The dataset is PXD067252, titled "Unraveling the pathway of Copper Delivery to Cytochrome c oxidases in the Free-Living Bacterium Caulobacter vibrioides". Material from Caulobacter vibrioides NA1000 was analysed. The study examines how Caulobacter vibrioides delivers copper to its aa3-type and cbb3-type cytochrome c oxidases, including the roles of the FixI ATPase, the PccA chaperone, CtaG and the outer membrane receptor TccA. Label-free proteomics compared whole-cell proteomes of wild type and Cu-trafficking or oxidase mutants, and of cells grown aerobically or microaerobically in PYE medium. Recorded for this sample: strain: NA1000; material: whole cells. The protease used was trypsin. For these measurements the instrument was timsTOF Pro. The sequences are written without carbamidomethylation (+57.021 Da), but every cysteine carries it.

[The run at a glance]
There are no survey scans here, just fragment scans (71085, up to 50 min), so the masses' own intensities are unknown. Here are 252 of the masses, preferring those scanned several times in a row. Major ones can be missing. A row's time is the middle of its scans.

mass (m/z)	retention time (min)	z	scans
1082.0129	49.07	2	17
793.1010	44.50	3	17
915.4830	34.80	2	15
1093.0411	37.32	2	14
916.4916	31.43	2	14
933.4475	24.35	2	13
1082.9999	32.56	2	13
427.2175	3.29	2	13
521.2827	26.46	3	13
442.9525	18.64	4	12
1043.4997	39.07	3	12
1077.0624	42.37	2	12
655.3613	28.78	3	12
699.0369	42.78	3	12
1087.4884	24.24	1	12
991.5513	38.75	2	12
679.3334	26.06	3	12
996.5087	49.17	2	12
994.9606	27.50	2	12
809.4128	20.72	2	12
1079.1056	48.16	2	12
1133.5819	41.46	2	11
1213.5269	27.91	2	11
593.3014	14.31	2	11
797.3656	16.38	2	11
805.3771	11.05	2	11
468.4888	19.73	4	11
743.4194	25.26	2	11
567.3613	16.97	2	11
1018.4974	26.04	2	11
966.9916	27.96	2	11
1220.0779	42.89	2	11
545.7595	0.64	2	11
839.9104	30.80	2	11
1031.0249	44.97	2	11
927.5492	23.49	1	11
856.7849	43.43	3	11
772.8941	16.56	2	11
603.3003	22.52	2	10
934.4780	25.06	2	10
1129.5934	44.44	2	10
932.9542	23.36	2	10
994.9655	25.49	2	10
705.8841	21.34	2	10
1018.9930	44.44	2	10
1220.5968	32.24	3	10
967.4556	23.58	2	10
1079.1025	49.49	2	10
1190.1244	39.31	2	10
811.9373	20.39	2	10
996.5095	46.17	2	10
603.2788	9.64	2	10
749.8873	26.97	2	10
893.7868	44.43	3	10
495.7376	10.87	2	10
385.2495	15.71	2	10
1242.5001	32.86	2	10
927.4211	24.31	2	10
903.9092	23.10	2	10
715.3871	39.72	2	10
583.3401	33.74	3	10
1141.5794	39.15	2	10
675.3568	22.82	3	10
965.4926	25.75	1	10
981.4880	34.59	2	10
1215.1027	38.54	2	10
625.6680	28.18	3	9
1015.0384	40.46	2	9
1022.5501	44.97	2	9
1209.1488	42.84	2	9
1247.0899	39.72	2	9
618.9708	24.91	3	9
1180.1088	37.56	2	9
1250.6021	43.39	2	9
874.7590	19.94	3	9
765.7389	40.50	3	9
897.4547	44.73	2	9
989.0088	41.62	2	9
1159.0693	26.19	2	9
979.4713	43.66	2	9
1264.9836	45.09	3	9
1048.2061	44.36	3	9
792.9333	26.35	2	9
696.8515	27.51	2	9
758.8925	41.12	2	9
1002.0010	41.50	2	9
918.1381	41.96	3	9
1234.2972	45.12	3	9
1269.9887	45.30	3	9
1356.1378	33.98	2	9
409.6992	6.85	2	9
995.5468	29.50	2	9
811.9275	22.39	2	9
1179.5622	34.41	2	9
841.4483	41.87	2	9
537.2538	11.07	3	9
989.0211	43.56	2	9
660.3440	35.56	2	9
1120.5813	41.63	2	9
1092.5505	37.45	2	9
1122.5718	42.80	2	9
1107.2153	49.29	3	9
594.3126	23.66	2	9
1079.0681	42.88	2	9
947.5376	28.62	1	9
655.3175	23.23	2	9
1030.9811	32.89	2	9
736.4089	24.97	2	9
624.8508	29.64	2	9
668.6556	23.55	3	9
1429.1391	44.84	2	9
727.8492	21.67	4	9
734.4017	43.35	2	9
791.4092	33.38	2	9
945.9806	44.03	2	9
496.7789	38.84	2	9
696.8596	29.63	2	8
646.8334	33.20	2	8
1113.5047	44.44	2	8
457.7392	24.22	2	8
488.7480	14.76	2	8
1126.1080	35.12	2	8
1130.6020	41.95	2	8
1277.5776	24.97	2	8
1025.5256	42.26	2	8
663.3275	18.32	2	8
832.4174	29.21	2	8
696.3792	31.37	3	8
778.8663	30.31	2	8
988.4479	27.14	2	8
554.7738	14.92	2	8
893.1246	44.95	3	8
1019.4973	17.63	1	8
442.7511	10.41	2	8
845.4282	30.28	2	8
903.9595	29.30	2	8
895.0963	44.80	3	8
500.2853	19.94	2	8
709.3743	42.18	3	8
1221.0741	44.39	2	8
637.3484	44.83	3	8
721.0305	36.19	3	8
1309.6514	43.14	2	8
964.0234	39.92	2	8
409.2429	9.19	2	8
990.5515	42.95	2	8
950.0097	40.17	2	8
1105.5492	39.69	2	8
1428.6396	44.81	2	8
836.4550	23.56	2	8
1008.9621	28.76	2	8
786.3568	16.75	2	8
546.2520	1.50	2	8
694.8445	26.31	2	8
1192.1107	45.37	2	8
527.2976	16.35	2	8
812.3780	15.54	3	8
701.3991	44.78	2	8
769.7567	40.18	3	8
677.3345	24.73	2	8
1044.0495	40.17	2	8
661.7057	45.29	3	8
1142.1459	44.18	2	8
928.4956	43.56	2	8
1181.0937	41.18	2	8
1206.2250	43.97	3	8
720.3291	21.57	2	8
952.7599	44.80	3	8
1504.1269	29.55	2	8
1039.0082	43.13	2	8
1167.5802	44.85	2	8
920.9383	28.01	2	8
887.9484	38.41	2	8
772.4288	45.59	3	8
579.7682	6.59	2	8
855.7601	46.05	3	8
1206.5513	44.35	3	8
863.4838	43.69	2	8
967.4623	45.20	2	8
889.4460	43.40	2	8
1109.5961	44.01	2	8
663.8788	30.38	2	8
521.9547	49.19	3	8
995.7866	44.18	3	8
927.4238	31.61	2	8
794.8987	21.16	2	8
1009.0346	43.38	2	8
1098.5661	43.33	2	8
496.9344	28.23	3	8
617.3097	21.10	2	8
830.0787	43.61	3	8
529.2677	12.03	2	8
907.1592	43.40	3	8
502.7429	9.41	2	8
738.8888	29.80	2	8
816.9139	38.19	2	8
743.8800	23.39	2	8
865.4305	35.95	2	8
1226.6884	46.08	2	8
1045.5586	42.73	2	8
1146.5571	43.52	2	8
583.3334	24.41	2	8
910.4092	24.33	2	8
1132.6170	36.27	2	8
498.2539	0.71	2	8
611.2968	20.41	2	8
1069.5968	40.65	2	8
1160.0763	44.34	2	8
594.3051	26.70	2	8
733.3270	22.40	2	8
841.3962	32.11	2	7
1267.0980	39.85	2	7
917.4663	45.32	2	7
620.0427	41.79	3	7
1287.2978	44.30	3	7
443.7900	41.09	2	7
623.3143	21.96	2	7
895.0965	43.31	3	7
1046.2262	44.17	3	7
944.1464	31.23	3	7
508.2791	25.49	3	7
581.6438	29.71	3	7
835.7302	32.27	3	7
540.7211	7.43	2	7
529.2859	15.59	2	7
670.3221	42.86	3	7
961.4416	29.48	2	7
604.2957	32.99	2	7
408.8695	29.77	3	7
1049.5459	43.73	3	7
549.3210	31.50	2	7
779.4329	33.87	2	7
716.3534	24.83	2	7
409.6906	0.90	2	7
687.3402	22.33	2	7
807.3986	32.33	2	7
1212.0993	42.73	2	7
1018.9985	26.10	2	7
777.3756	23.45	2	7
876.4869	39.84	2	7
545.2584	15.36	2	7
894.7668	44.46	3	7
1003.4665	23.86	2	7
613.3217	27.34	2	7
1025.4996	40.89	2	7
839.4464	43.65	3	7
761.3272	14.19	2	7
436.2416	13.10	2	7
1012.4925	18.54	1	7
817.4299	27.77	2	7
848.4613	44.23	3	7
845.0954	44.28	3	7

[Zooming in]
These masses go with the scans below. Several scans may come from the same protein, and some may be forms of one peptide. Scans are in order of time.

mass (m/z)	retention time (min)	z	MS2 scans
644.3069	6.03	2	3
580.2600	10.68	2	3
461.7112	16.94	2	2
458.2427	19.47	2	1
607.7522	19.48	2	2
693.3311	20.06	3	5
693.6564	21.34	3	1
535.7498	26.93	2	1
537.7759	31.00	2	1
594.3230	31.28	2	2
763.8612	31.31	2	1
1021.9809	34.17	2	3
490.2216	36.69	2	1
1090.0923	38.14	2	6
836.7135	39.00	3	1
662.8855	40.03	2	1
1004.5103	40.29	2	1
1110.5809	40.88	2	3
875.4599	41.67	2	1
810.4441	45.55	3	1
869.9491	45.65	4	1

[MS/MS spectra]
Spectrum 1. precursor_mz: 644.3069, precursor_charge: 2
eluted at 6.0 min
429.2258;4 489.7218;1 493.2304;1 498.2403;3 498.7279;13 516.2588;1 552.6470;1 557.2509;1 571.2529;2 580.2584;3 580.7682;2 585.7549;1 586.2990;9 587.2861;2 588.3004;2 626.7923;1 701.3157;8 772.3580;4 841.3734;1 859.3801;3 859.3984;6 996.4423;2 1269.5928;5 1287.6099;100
Possible sequences:
1) KYHSAN(+0.98)GQPER [98%]
Source protein: Acetylornithine aminotransferase 2 (argD2, Q9A652)
Identified fragments:
  586.2990 y5
  701.3157 y6 +N(+0.98)
  772.3580 y7 +A
  859.3984 y8 +S
  996.4423 y9 +H
  498.7279 y9(2+)
  580.2584 y10(2+) +Y
  429.2258 b3 +KYH
  516.2588 b4 +S
  587.2861 b5 +A
  557.2509 b10(2+)
  841.3734 y8-H2O
  489.7218 y9-H2O(2+)
  571.2529 y10-H2O(2+)
  498.2403 b4-H2O
  1287.6099 prec

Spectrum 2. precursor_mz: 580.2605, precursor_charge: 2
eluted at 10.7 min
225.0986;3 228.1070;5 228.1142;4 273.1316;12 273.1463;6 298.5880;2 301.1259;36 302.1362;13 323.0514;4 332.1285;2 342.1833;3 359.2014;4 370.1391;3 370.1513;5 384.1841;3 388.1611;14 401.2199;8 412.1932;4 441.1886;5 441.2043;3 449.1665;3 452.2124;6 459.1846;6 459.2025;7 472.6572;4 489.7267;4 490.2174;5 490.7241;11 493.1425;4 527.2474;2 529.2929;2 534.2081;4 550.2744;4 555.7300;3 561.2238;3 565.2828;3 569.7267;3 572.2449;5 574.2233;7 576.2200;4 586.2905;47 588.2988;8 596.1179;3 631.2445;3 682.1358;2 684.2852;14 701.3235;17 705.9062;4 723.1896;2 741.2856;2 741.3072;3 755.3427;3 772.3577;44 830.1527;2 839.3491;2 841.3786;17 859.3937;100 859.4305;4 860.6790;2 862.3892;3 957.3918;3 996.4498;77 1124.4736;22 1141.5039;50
Compared with scan 1, this peptide measures about 128.09 Da lighter. Recurring here: that scan's y5, y6, y7, y8 and y9. Moved by the same mass: scan 1's b3 to 301.1259 (b2 here), b4 to 388.1611 (b3 here), b5 to 459.2025 (b4 here).
Possible sequences:
1) YHSAN(+0.98)GQPER [99%]
Source protein: Acetylornithine aminotransferase 2 (argD2, Q9A652)
Identified fragments:
  401.2199 y3 +PER
  586.2905 y5 +GQ
  701.3235 y6 +N(+0.98)
  772.3577 y7 +A
  859.3937 y8 +S
  996.4498 y9 +H
  301.1259 b2 +YH
  388.1611 b3 +S
  459.2025 b4 +A
  574.2233 b5 +N(+0.98)
  631.2445 b6 +G
  384.1841 y3-NH3
  684.2852 y6-NH3
  755.3427 y7-NH3
  841.3786 y8-H2O
  489.7267 y9-H2O(2+)
  490.2174 y9-NH3(2+)
  370.1513 b3-H2O
  441.1886 b4-H2O
  741.2856 b7-H2O
  273.1316 a2
  225.0986 int. HS

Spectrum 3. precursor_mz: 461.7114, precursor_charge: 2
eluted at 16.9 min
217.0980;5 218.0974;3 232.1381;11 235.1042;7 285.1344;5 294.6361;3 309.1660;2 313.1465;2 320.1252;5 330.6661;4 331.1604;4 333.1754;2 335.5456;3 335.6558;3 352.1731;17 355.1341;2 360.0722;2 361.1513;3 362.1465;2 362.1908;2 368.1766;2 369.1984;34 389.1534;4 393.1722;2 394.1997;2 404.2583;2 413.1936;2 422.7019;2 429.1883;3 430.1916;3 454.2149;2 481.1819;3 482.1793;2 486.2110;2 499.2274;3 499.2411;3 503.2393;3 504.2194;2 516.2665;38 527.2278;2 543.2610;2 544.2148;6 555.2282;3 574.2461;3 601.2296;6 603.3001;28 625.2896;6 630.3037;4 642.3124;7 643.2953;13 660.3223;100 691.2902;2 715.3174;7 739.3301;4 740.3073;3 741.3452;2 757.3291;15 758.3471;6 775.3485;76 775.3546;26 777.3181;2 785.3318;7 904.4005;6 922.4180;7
Possible sequences:
1) FDGSFHGR [99%]
Source protein: Acetylornithine aminotransferase 2 (argD2, Q9A652)
Identified fragments:
  232.1381 y2 +GR
  369.1984 y3 +H
  516.2665 y4 +F
  603.3001 y5 +S
  660.3223 y6 +G
  330.6661 y6(2+)
  775.3485 y7 +D
  320.1252 b3 +FDG
  691.2902 b6 +SFH
  352.1731 y3-NH3
  499.2411 y4-NH3
  642.3124 y6-H2O
  643.2953 y6-NH3
  757.3291 y7-H2O
  235.1042 a2
  922.4180 prec
  285.1344 int. FH
  429.1883 int. GSFH

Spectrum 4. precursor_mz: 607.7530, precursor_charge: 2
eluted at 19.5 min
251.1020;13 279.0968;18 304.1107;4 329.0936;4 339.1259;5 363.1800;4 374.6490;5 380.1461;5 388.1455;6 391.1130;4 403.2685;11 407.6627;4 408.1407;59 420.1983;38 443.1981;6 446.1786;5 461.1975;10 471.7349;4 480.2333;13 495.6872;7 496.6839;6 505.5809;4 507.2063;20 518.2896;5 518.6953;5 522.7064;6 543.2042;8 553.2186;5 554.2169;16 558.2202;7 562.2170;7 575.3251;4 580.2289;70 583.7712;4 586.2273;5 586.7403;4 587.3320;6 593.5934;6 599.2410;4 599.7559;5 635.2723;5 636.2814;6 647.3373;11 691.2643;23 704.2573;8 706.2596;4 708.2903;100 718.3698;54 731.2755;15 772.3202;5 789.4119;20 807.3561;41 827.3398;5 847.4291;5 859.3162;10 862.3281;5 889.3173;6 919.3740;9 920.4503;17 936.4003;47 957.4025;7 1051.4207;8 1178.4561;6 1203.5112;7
Possible sequences:
1) YDEVQCGMGR [99%]
Source protein: Acetylornithine aminotransferase 2 (argD2, Q9A652)
Identified fragments:
  363.1800 y3 +MGR
  420.1983 y4 +G
  580.2289 y5 +C
  708.2903 y6 +Q
  807.3561 y7 +V
  936.4003 y8 +E
  1051.4207 y9 +D
  279.0968 b2 +YD
  408.1407 b3 +E
  507.2063 b4 +V
  635.2723 b5 +Q
  691.2643 y6-NH3
  919.3740 y8-NH3
  251.1020 a2
  380.1461 a3
  599.2410 prec-NH3(2+)

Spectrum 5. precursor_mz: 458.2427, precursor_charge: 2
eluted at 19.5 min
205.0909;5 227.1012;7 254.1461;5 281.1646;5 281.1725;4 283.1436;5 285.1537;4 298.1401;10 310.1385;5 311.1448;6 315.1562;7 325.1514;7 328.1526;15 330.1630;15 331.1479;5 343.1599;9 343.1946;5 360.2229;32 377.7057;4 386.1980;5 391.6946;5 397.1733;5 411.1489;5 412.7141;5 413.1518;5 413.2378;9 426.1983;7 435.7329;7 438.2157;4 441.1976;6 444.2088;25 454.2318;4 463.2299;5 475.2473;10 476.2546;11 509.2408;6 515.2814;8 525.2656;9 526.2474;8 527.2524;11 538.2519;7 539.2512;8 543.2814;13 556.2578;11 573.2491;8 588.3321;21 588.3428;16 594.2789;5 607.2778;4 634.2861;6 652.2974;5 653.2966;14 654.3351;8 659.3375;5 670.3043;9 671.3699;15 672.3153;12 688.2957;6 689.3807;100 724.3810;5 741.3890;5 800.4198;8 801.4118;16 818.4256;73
Possible sequences:
1) PETLDNVK [99%]
Source protein: Acetylornithine aminotransferase 2 (argD2, Q9A652)
Identified fragments:
  360.2229 y3 +NVK
  475.2473 y4 +D
  588.3321 y5 +L
  689.3807 y6 +T
  818.4256 y7 +E
  227.1012 b2 +PE
  328.1526 b3 +T
  556.2578 b5 +LD
  670.3043 b6 +N
  343.1946 y3-NH3
  671.3699 y6-H2O
  800.4198 y7-H2O
  801.4118 y7-NH3
  310.1385 b3-H2O
  538.2519 b5-H2O
  652.2974 b6-H2O
  330.1630 int. TLD
  343.1599 int. LDN
  444.2088 int. TLDN

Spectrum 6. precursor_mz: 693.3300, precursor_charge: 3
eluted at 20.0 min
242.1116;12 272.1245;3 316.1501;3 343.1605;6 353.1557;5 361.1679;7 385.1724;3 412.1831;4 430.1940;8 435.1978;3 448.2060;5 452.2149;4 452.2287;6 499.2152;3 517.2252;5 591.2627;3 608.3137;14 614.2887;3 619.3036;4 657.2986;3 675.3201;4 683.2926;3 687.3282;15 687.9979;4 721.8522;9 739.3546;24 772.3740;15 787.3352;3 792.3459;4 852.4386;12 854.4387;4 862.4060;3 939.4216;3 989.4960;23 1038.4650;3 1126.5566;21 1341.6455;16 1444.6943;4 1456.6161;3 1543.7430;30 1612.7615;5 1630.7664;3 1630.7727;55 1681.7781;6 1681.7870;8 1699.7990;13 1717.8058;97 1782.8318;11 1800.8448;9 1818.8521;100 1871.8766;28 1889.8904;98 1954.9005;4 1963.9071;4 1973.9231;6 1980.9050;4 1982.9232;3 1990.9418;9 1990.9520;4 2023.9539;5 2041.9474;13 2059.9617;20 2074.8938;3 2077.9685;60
Possible sequences:
1) STATSSTTSQHHIMGVYNR [99%]
Source protein: Acetylornithine aminotransferase 2 (argD2, Q9A652)
Identified fragments:
  452.2287 y3 +YNR
  608.3137 y5 +GV
  739.3546 y6 +M
  852.4386 y7 +I
  989.4960 y8 +H
  1126.5566 y9 +H
  1341.6455 y11 +SQ
  721.8522 y12(2+) +T
  1543.7430 y13 +T
  772.3740 y13(2+)
  1630.7727 y14 +S
  1717.8058 y15 +S
  1818.8521 y16 +T
  1889.8904 y17 +A
  1990.9418 y18 +T
  361.1679 b4
  448.2060 b5 +S
  435.1978 y3-NH3
  619.3036 y10-NH3(2+)
  1612.7615 y14-H2O
  1699.7990 y15-H2O
  1800.8448 y16-H2O
  1871.8766 y17-H2O
  1973.9231 y18-NH3
  242.1116 b3-H2O
  343.1605 b4-H2O
  430.1940 b5-H2O
  517.2252 b6-H2O
  687.3282 prec-H2O(3+)
  2077.9685 prec
  353.1557 int. SQH

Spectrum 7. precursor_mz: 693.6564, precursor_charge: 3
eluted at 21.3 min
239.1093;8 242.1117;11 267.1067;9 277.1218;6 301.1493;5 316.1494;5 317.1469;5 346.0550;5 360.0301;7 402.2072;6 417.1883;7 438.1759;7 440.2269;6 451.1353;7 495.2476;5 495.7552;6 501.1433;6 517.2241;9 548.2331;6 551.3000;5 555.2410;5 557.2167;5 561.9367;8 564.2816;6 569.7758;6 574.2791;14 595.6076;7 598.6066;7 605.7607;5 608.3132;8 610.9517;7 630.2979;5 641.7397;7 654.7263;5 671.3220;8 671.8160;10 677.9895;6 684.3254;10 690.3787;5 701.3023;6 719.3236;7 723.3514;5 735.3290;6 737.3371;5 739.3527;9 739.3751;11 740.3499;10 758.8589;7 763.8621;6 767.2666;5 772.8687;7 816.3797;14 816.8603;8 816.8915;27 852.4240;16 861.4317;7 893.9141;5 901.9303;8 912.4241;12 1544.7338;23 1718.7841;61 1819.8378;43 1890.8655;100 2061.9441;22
Relative to scan 6, the neutral mass is about 0.98 Da heavier. Recurring here: that scan's y5, y6 and y7. Moved by the same mass, divided by the ion's charge: that scan's y13 to 1544.7338, y13(2+) to 772.8687, y15 to 1718.7841, y16 to 1819.8378, y17 to 1890.8655.
Possible sequences:
1) STATSSTTSQ(+0.98)HHIMGVYNR [90%]
Source protein: Acetylornithine aminotransferase 2 (argD2, Q9A652)
Identified fragments:
  551.3000 y4
  608.3132 y5 +G
  739.3527 y6 +M
  852.4240 y7 +I
  495.2476 y8(2+) +H
  671.8160 y11(2+) +SQ(+0.98)H
  1544.7338 y13 +TT
  772.8687 y13(2+)
  816.3797 y14(2+) +S
  1718.7841 y15 +S
  1819.8378 y16 +T
  1890.8655 y17 +A
  737.3371 b8
  763.8621 y13-H2O(2+)
  242.1117 b3-H2O
  517.2241 b6-H2O
  719.3236 b8-H2O
  605.7607 b12-NH3(2+)
  267.1067 int. Q(+0.98)H

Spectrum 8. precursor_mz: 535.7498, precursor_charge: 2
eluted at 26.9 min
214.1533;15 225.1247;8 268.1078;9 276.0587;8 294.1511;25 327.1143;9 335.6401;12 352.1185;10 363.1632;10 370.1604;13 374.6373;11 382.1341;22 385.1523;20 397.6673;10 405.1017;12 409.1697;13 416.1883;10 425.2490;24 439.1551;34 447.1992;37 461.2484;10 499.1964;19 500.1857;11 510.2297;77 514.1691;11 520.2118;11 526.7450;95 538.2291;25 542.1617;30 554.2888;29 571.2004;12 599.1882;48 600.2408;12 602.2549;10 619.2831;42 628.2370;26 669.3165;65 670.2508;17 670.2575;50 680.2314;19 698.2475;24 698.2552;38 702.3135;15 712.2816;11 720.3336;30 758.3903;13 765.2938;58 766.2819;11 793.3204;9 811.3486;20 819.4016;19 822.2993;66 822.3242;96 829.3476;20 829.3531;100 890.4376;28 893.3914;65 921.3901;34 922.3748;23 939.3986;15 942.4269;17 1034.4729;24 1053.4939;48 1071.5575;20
Possible sequences:
1) QLCDEHGVL [99%]
Source protein: Acetylornithine aminotransferase 2 (argD2, Q9A652)
Identified fragments:
  425.2490 y4
  554.2888 y5 +E
  669.3165 y6 +D
  829.3531 y7 +C
  942.4269 y8 +L
  939.3986 b8
  811.3486 y7-H2O
  225.1247 b2-NH3
  385.1523 b3-NH3
  499.1964 b4-H2O
  500.1857 b4-NH3
  628.2370 b5-H2O
  765.2938 b6-H2O
  766.2819 b6-NH3
  822.3242 b7-H2O
  921.3901 b8-H2O
  922.3748 b8-NH3
  214.1533 a2
  526.7450 prec-H2O(2+)
  382.1341 int. DEH
  439.1551 int. DEHG
  542.1617 int. CDEH

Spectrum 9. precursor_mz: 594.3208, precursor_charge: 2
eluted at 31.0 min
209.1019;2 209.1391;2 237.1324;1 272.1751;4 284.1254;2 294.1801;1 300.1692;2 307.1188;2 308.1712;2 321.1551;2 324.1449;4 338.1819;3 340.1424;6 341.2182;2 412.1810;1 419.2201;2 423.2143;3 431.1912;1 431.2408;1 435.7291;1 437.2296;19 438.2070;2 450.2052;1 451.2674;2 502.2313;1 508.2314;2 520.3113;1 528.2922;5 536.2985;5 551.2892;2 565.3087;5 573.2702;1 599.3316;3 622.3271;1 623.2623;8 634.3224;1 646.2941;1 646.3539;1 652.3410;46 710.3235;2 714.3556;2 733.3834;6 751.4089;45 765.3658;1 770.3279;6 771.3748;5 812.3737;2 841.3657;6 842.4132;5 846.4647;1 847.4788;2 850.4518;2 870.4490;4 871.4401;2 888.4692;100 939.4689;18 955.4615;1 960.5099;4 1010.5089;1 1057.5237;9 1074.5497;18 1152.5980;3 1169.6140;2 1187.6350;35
Possible sequences:
1) LWHVSNIYR [99%]
Source protein: Acetylornithine aminotransferase 2 (argD2, Q9A652)
Identified fragments:
  338.1819 y2 +YR
  451.2674 y3 +I
  565.3087 y4 +N
  652.3410 y5 +S
  751.4089 y6 +V
  888.4692 y7 +H
  1074.5497 y8 +W
  300.1692 b2 +LW
  437.2296 b3 +H
  536.2985 b4 +V
  850.4518 b7 +SNI
  321.1551 y2-NH3
  871.4401 y7-NH3
  435.7291 y7-H2O(2+)
  1057.5237 y8-NH3
  419.2201 b3-H2O
  272.1751 a2
  1187.6350 prec
  209.1391 int. HV-CO
  237.1324 int. HV
  324.1449 int. WH
  423.2143 int. WHV
  438.2070 int. HVSN
Likely also present: AHMPADFAPAGDAPHFK, 3+, precursor 593.95. Ions: b2 209.1019, y2 294.1801, b3 340.1424, y3 431.2408, b5 508.2314, y4 528.2922, y5 599.3316, b6 623.2623, y6 714.3556, b7 770.3279, y7 771.3748, b8 841.3657, y8 842.4132, y9 939.4689, y10 1010.5089

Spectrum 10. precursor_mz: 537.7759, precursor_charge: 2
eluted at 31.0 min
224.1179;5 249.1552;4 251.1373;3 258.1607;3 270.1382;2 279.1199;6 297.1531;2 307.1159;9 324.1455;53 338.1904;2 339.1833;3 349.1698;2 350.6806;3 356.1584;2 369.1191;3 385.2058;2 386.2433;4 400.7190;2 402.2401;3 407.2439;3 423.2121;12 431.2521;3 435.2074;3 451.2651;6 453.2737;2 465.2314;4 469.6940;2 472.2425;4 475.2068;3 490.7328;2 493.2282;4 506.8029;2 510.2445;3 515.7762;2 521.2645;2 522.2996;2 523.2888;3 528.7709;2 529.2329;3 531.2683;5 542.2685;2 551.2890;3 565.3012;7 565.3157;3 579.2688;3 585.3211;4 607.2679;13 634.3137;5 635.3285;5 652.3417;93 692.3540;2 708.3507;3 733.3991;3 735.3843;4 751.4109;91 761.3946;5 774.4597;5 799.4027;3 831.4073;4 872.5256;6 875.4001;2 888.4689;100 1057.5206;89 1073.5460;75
Against scan 9, the neutral mass is about 113.09 Da lighter. Recurring here: that scan's y3, y4, y5, y6 and y7. Moved by the same mass: scan 9's b3 to 324.1455 (b2 here), b4 to 423.2121 (b3 here).
Possible sequences:
1) WHVSNIYR [99%]
Source protein: Acetylornithine aminotransferase 2 (argD2, Q9A652)
Identified fragments:
  451.2651 y3 +IYR
  565.3157 y4 +N
  652.3417 y5 +S
  751.4109 y6 +V
  888.4689 y7 +H
  324.1455 b2 +WH
  423.2121 b3 +V
  510.2445 b4 +S
  733.3991 y6-H2O
  607.2679 b5-NH3
  528.7709 prec-H2O(2+)

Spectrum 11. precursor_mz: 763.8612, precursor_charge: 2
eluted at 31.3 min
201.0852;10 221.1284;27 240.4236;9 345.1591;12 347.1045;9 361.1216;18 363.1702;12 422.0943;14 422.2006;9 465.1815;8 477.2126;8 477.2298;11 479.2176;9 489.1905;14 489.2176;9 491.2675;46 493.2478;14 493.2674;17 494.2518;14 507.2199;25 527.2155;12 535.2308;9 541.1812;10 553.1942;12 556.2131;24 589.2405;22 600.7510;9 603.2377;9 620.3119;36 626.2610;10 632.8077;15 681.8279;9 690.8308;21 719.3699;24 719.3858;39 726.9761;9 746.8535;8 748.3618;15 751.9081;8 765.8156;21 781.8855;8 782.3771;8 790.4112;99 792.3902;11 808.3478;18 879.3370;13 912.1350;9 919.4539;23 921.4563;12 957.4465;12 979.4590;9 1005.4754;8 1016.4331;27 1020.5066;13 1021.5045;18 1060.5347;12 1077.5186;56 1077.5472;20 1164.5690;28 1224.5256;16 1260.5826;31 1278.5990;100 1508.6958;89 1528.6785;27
Possible sequences:
1) FTNSGTEAVECALK [99%]
Source protein: Acetylornithine aminotransferase 2 (argD2, Q9A652)
Identified fragments:
  491.2675 y4
  620.3119 y5 +E
  719.3699 y6 +V
  790.4112 y7 +A
  919.4539 y8 +E
  1020.5066 y9 +T
  1077.5186 y10 +G
  1164.5690 y11 +S
  1278.5990 y12 +N
  363.1702 b3 +FTN
  507.2199 b5 +SG
  808.3478 b8 +TEA
  1260.5826 y12-H2O
  345.1591 b3-H2O
  489.2176 b5-H2O
  221.1284 a2
  201.0852 int. EA

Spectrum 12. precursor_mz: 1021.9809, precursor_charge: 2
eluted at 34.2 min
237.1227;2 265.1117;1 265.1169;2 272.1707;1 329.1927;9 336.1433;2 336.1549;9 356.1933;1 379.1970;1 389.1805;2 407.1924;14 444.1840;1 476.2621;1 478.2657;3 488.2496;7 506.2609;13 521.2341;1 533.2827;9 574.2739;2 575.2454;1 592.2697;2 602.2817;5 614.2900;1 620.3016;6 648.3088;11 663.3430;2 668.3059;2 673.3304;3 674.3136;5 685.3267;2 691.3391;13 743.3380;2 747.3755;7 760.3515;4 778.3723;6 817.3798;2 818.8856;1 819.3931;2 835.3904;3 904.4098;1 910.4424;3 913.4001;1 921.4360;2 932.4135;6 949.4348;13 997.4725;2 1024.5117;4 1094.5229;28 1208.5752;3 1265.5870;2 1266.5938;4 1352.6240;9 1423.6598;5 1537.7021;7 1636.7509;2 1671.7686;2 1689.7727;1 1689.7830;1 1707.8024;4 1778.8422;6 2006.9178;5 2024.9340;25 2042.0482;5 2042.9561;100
Possible sequences:
1) TYAAVNASGNPSYVDGFGPR [99%]
Source protein: Acetylornithine aminotransferase 2 (argD2, Q9A652)
Identified fragments:
  272.1707 y2 +PR
  329.1927 y3 +G
  476.2621 y4 +F
  533.2827 y5 +G
  648.3088 y6 +D
  747.3755 y7 +V
  910.4424 y8 +Y
  997.4725 y9 +S
  1094.5229 y10 +P
  1208.5752 y11 +N
  1265.5870 y12 +G
  1352.6240 y13 +S
  1423.6598 y14 +A
  1537.7021 y15 +N
  1636.7509 y16 +V
  818.8856 y16(2+)
  1707.8024 y17 +A
  1778.8422 y18 +A
  265.1169 b2 +TY
  336.1549 b3 +A
  407.1924 b4 +A
  506.2609 b5 +V
  620.3016 b6 +N
  691.3391 b7 +A
  778.3723 b8 +S
  835.3904 b9 +G
  949.4348 b10 +N
  668.3059 y13-NH3(2+)
  1689.7830 y17-H2O
  389.1805 b4-H2O
  488.2496 b5-H2O
  673.3304 b7-H2O
  674.3136 b7-NH3
  817.3798 b9-H2O
  932.4135 b10-NH3
  237.1227 a2
  379.1970 a4
  478.2657 a5
  663.3430 a7
  921.4360 a10
  2042.9561 prec
  356.1933 int. AAVN
  819.3931 y16(2+) 13C

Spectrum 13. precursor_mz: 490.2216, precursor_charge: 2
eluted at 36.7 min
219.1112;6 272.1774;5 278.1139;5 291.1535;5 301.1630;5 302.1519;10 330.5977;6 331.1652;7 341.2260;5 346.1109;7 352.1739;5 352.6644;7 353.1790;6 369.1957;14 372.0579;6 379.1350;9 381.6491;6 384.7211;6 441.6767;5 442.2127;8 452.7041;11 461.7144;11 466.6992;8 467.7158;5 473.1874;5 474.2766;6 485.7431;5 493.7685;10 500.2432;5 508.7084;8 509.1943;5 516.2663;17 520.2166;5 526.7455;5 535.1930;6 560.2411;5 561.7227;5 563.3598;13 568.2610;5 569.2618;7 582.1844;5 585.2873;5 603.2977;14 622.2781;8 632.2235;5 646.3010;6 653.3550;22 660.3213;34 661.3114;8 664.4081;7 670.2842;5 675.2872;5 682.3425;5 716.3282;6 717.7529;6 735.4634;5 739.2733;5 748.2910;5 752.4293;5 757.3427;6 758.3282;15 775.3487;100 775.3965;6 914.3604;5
Against scan 3, the neutral mass is about 57.02 Da heavier. Shared peaks include that scan's y3, y4, y5, y6 and y7.
Possible sequences:
1) GFDGSFHGR [99%]
Source protein: Acetylornithine aminotransferase 2 (argD2, Q9A652)
Identified fragments:
  369.1957 y3 +HGR
  516.2663 y4 +F
  603.2977 y5 +S
  302.1519 y5(2+)
  660.3213 y6 +G
  775.3487 y7 +D
  461.7144 y8(2+) +F
  748.2910 b7
  352.1739 y3-NH3
  585.2873 y5-H2O
  757.3427 y7-H2O
  758.3282 y7-NH3
  452.7041 y8-H2O(2+)

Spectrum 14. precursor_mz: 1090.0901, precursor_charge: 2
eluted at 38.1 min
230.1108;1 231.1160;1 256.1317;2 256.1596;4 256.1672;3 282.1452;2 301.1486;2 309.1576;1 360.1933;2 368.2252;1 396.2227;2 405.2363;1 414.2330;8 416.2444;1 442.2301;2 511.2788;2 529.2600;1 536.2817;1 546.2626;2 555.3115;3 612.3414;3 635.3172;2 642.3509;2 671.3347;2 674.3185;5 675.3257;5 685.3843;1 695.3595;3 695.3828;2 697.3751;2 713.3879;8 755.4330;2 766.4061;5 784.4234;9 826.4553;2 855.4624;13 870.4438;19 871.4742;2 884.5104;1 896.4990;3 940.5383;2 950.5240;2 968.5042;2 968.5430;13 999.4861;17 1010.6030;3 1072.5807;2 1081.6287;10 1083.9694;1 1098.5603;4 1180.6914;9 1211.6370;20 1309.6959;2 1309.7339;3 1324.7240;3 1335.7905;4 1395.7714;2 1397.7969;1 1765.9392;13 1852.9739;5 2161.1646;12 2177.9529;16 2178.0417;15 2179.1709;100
Possible sequences:
1) AAIASPTTAAIIVEPVQGEGGAR [99%]
Source protein: Acetylornithine aminotransferase 2 (argD2, Q9A652)
Identified fragments:
  360.1933 y4
  546.2626 y6 +GE
  674.3185 y7 +Q
  870.4438 y9 +PV
  999.4861 y10 +E
  1098.5603 y11 +V
  1211.6370 y12 +I
  1324.7240 y13 +I
  1395.7714 y14 +A
  1765.9392 y18
  1852.9739 y19 +S
  256.1672 b3 +AAI
  414.2330 b5 +AS
  511.2788 b6 +P
  612.3414 b7 +T
  713.3879 b8 +T
  784.4234 b9 +A
  855.4624 b10 +A
  968.5430 b11 +I
  1081.6287 b12 +I
  1180.6914 b13 +V
  1309.7339 b14 +E
  396.2227 b5-H2O
  695.3828 b8-H2O
  766.4061 b9-H2O
  950.5240 b11-H2O
  685.3843 a8
  2179.1709 prec
  256.1317 int. ASP
  442.2301 int. PTTAA
  555.3115 int. PTTAAI

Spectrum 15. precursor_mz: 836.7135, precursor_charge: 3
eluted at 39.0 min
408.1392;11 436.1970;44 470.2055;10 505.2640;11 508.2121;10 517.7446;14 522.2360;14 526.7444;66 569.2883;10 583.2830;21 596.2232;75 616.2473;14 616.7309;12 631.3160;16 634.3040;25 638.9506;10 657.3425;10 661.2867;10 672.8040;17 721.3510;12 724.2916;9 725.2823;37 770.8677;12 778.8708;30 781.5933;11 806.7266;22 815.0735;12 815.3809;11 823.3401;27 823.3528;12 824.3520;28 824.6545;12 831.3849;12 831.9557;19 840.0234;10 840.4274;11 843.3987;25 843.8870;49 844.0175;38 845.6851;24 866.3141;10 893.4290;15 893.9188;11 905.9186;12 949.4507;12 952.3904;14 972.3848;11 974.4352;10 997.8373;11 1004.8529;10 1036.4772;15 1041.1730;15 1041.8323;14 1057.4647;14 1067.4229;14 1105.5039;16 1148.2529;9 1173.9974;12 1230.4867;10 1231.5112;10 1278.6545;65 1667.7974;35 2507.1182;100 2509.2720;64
Possible sequences:
1) QLCDEHGVLLIYDEVQCGM(+15.99)GR [99%]
Source protein: Acetylornithine aminotransferase 2 (argD2, Q9A652)
Identified fragments:
  436.1970 y4
  596.2232 y5 +C
  724.2916 y6 +Q
  823.3528 y7 +V
  952.3904 y8 +E
  1067.4229 y9 +D
  1230.4867 y10 +Y
  470.2055 b8(2+)
  526.7444 b9(2+) +L
  583.2830 b10(2+) +L
  1278.6545 b11 +I
  721.3510 b12(2+) +Y
  778.8708 b13(2+) +D
  843.3987 b14(2+) +E
  517.7446 b9-H2O(2+)
  631.3160 b11-NH3(2+)
  1667.7974 b14-H2O
  815.3809 prec-CH4SO(3+)
  408.1392 int. YDE
  505.2640 int. LIYD

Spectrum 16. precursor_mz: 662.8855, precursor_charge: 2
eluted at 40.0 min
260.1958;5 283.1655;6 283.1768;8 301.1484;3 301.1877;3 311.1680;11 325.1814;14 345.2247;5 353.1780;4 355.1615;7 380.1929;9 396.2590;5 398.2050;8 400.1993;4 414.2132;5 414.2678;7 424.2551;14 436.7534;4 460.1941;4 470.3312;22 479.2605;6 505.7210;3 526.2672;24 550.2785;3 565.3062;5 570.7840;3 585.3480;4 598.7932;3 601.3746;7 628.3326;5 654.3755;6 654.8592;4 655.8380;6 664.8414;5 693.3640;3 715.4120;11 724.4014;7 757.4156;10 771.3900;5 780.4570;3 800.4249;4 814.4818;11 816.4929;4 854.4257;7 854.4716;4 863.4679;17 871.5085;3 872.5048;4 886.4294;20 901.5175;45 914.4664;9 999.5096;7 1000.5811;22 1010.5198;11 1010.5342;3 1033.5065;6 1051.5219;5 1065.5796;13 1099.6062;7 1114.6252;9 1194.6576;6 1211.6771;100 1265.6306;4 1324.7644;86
Possible sequences:
1) IPNVSVNMPLIK [99%]
Source protein: Quinone oxidoreductase (CCNA_00809, A0A0H3C6C3)
Identified fragments:
  260.1958 y2 +IK
  470.3312 y4 +PL
  601.3746 y5 +M
  715.4120 y6 +N
  814.4818 y7 +V
  901.5175 y8 +S
  1000.5811 y9 +V
  1114.6252 y10 +N
  1211.6771 y11 +P
  325.1814 b3 +IPN
  424.2551 b4 +V
  724.4014 b7 +SVN
  1065.5796 b10 +MPL
  1194.6576 y11-NH3
  396.2590 a4
  654.3755 prec-NH3(2+)
  1324.7644 prec
  301.1484 int. NVS
  311.1680 int. PNV
  398.2050 int. PNVS

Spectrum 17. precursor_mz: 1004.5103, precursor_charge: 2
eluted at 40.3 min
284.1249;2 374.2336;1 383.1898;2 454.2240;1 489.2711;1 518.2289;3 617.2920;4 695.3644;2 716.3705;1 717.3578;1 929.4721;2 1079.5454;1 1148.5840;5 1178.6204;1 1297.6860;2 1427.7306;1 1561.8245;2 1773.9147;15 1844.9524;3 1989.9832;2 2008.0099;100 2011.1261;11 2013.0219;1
Possible sequences:
1) YAPDAVVNVTEGFRDQVK [99%]
Source protein: Quinone oxidoreductase (CCNA_00809, A0A0H3C6C3)
Identified fragments:
  374.2336 y3 +QVK
  489.2711 y4 +D
  1079.5454 y9
  1178.6204 y10 +V
  1561.8245 y14
  1773.9147 y16 +PD
  1844.9524 y17 +A
  518.2289 b5
  617.2920 b6 +V
  716.3705 b7 +V
  929.4721 b9 +NV
  2008.0099 prec
  284.1249 int. APD
  383.1898 int. PDAV

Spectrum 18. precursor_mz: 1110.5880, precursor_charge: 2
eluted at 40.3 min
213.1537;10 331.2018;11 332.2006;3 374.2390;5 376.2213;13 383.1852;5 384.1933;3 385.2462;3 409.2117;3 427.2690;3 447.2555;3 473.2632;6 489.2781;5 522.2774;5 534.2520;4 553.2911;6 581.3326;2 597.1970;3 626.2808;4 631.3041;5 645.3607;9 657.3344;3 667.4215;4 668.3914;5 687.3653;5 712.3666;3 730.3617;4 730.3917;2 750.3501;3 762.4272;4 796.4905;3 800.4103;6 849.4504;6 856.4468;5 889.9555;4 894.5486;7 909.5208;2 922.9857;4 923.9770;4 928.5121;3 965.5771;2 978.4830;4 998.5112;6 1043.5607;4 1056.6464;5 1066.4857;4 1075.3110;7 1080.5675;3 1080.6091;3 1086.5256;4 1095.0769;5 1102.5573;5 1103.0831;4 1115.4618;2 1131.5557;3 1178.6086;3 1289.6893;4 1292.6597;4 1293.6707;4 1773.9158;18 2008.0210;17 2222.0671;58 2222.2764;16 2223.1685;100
Relative to scan 17, the neutral mass is about 212.16 Da heavier. Shared peaks include that scan's y3, y10 and y16. Moved by the same mass: that scan's b7 to 928.5121 (b9 here).
Possible sequences:
1) VLYAPDAVVNVTEGFRDQVK [90%]
Source protein: Quinone oxidoreductase (CCNA_00809, A0A0H3C6C3)
Identified fragments:
  374.2390 y3 +QVK
  645.3607 y5 +RD
  849.4504 y7 +GF
  978.4830 y8 +E
  1178.6086 y10 +VT
  1292.6597 y11 +N
  1773.9158 y16
  922.9857 y17(2+) +A
  2008.0210 y18 +Y
  376.2213 b3 +VLY
  447.2555 b4 +A
  928.5121 b9
  923.9770 b17(2+)
  687.3653 y12-H2O(2+)
  712.3666 b7-H2O
  1293.6707 y11 13C

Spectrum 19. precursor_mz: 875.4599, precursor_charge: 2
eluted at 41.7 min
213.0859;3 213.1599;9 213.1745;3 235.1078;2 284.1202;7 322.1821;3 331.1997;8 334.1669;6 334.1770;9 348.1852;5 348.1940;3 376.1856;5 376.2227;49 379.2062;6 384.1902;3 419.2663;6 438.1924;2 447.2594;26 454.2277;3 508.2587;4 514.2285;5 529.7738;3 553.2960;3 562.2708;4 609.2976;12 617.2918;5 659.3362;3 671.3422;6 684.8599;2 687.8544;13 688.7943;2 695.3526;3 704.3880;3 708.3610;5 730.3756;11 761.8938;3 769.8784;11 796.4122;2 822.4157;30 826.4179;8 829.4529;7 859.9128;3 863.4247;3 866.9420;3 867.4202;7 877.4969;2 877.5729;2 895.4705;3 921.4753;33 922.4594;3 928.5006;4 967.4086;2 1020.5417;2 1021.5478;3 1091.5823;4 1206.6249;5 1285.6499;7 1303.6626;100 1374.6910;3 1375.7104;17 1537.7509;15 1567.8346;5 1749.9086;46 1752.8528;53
Against scan 18, this peptide measures about 470.26 Da lighter. The peaks in common include that scan's b3, b4 and b9. Moved by the same mass, divided by the ion's charge: scan 18's y10 to 708.3610 (y6 here), y11 to 822.4157 (y7 here), y16 to 1303.6626 (y12 here), y17(2+) to 687.8544 (y13(2+) here), y18 to 1537.7509 (y14 here).
Possible sequences:
1) VLYAPDAVVNVTEGFR [99%]
Source protein: Quinone oxidoreductase (CCNA_00809, A0A0H3C6C3)
Identified fragments:
  322.1821 y2 +FR
  379.2062 y3 +G
  508.2587 y4 +E
  609.2976 y5 +T
  708.3610 y6 +V
  822.4157 y7 +N
  921.4753 y8 +V
  1020.5417 y9 +V
  1091.5823 y10 +A
  1206.6249 y11 +D
  1303.6626 y12 +P
  1374.6910 y13 +A
  687.8544 y13(2+)
  1537.7509 y14 +Y
  213.1599 b2 +VL
  376.2227 b3 +Y
  447.2594 b4 +A
  659.3362 b6 +PD
  730.3756 b7 +A
  829.4529 b8 +V
  928.5006 b9 +V
  1285.6499 y12-H2O
  419.2663 a4
  866.9420 prec-NH3(2+)
  1749.9086 prec
  213.0859 int. PD
  235.1078 int. YA
  348.1940 int. LYA
  1021.5478 y9 13C

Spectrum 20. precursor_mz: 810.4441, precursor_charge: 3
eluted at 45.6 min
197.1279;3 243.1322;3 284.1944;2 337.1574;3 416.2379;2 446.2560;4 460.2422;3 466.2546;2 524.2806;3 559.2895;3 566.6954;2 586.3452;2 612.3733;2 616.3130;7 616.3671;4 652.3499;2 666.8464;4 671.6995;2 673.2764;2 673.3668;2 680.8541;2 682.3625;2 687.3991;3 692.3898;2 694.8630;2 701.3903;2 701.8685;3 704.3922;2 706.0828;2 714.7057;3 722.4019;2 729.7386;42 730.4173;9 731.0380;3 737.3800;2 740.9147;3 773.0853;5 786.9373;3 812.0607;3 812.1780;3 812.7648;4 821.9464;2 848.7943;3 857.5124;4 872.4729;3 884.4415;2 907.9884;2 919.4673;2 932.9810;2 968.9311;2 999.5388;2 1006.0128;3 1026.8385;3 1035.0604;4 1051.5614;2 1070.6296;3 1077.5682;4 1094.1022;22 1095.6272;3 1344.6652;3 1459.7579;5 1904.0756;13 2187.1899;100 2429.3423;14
Possible sequences:
1) LEPGEWVLVHGAAGGVGLAAVDLAK [90%]
Source protein: Quinone oxidoreductase (CCNA_00809, A0A0H3C6C3)
Identified fragments:
  446.2560 y4
  616.3671 y6 +AV
  687.3991 y7 +A
  857.5124 y9 +GL
  1070.6296 y12 +GGV
  1904.0756 y20
  2187.1899 y23 +PGE
  1094.1022 y23(2+)
  729.7386 y23(3+)
  243.1322 b2 +LE
  737.3800 b15(2+)

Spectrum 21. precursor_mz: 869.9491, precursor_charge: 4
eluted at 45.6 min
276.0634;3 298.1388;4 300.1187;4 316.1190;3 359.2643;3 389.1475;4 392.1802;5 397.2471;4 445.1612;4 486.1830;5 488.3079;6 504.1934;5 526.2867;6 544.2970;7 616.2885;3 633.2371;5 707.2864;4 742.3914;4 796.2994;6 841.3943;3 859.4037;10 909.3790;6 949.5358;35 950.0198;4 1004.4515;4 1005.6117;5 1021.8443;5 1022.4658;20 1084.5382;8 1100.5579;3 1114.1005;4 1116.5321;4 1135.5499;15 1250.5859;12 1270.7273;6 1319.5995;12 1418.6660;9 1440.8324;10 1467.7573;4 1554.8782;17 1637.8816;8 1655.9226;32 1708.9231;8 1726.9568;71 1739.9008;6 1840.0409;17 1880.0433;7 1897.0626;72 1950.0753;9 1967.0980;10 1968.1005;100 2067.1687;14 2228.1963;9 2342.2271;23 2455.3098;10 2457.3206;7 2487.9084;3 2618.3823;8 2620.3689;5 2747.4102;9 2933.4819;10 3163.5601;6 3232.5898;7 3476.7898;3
Possible sequences:
1) LISTEGEEYLDCVAGIATNGLGHAHPALVEVLK [99%]
Source protein: Acetylornithine aminotransferase 2 (argD2, Q9A652)
Identified fragments:
  359.2643 y3 +VLK
  488.3079 y4 +E
  1005.6117 y9
  1270.7273 y12 +GHA
  1440.8324 y14 +GL
  1554.8782 y15 +N
  1655.9226 y16 +T
  1726.9568 y17 +A
  1840.0409 y18 +I
  1897.0626 y19 +G
  1968.1005 y20 +A
  2067.1687 y21 +V
  1114.1005 y22(2+) +C
  2342.2271 y23 +D
  2455.3098 y24 +L
  2618.3823 y25 +Y
  2747.4102 y26 +E
  2933.4819 y28 +GE
  3163.5601 y30 +TE
  544.2970 b5
  859.4037 b8 +GEE
  1022.4658 b9 +Y
  1135.5499 b10 +L
  1250.5859 b11 +D
  1880.0433 y19-NH3
  1950.0753 y20-H2O
  3232.5898 y31-H2O
  397.2471 b4-H2O
  526.2867 b5-H2O
  841.3943 b8-H2O
  1004.4515 b9-H2O
  3476.7898 prec
  276.0634 int. DC
  389.1475 int. LDC
  392.1802 int. YLD

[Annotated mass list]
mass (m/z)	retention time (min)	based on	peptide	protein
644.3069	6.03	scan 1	KYHSAN(+0.98)GQPER	argD2
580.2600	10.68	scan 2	YHSAN(+0.98)GQPER	argD2
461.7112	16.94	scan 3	FDGSFHGR	argD2
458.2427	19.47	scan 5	PETLDNVK	argD2
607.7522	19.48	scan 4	YDEVQCGMGR	argD2
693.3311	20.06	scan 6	STATSSTTSQHHIMGVYNR	argD2
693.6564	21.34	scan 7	STATSSTTSQ(+0.98)HHIMGVYNR	argD2
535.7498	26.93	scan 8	QLCDEHGVL	argD2
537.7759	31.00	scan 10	WHVSNIYR	argD2
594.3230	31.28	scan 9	LWHVSNIYR	argD2
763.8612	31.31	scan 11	FTNSGTEAVECALK	argD2
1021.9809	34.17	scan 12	TYAAVNASGNPSYVDGFGPR	argD2
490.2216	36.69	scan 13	GFDGSFHGR	argD2
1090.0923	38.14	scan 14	AAIASPTTAAIIVEPVQGEGGAR	argD2
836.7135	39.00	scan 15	QLCDEHGVLLIYDEVQCGM(+15.99)GR	argD2
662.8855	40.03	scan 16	IPNVSVNMPLIK	Quinone oxidoreductase (A0A0H3C6C3)
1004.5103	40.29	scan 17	YAPDAVVNVTEGFRDQVK	Quinone oxidoreductase (A0A0H3C6C3)
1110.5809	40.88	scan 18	VLYAPDAVVNVTEGFRDQVK	Quinone oxidoreductase (A0A0H3C6C3)
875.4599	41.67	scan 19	VLYAPDAVVNVTEGFR	Quinone oxidoreductase (A0A0H3C6C3)
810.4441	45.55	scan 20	LEPGEWVLVHGAAGGVGLAAVDLAK	Quinone oxidoreductase (A0A0H3C6C3)
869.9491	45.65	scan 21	LISTEGEEYLDCVAGIATNGLGHAHPALVEVLK	argD2

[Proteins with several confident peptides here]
- Scans 1, 2, 3, 4, 5, 6, 7, 8, 9, 10, 11, 12, 13, 14, 15 and 21: 15 peptides of Acetylornithine aminotransferase 2 (argD2, Q9A652). These scans cover residues 2-20, 33-65, 71-79, 101-114, 118-128, 133-161, 178-200, 212-232 and 304-311 of its 405 residues.
- Scans 16, 17, 18, 19 and 20: 5 peptides of Quinone oxidoreductase (CCNA_00809, A0A0H3C6C3). These scans cover residues 144-168, 189-208 and 251-262 of its 331 residues.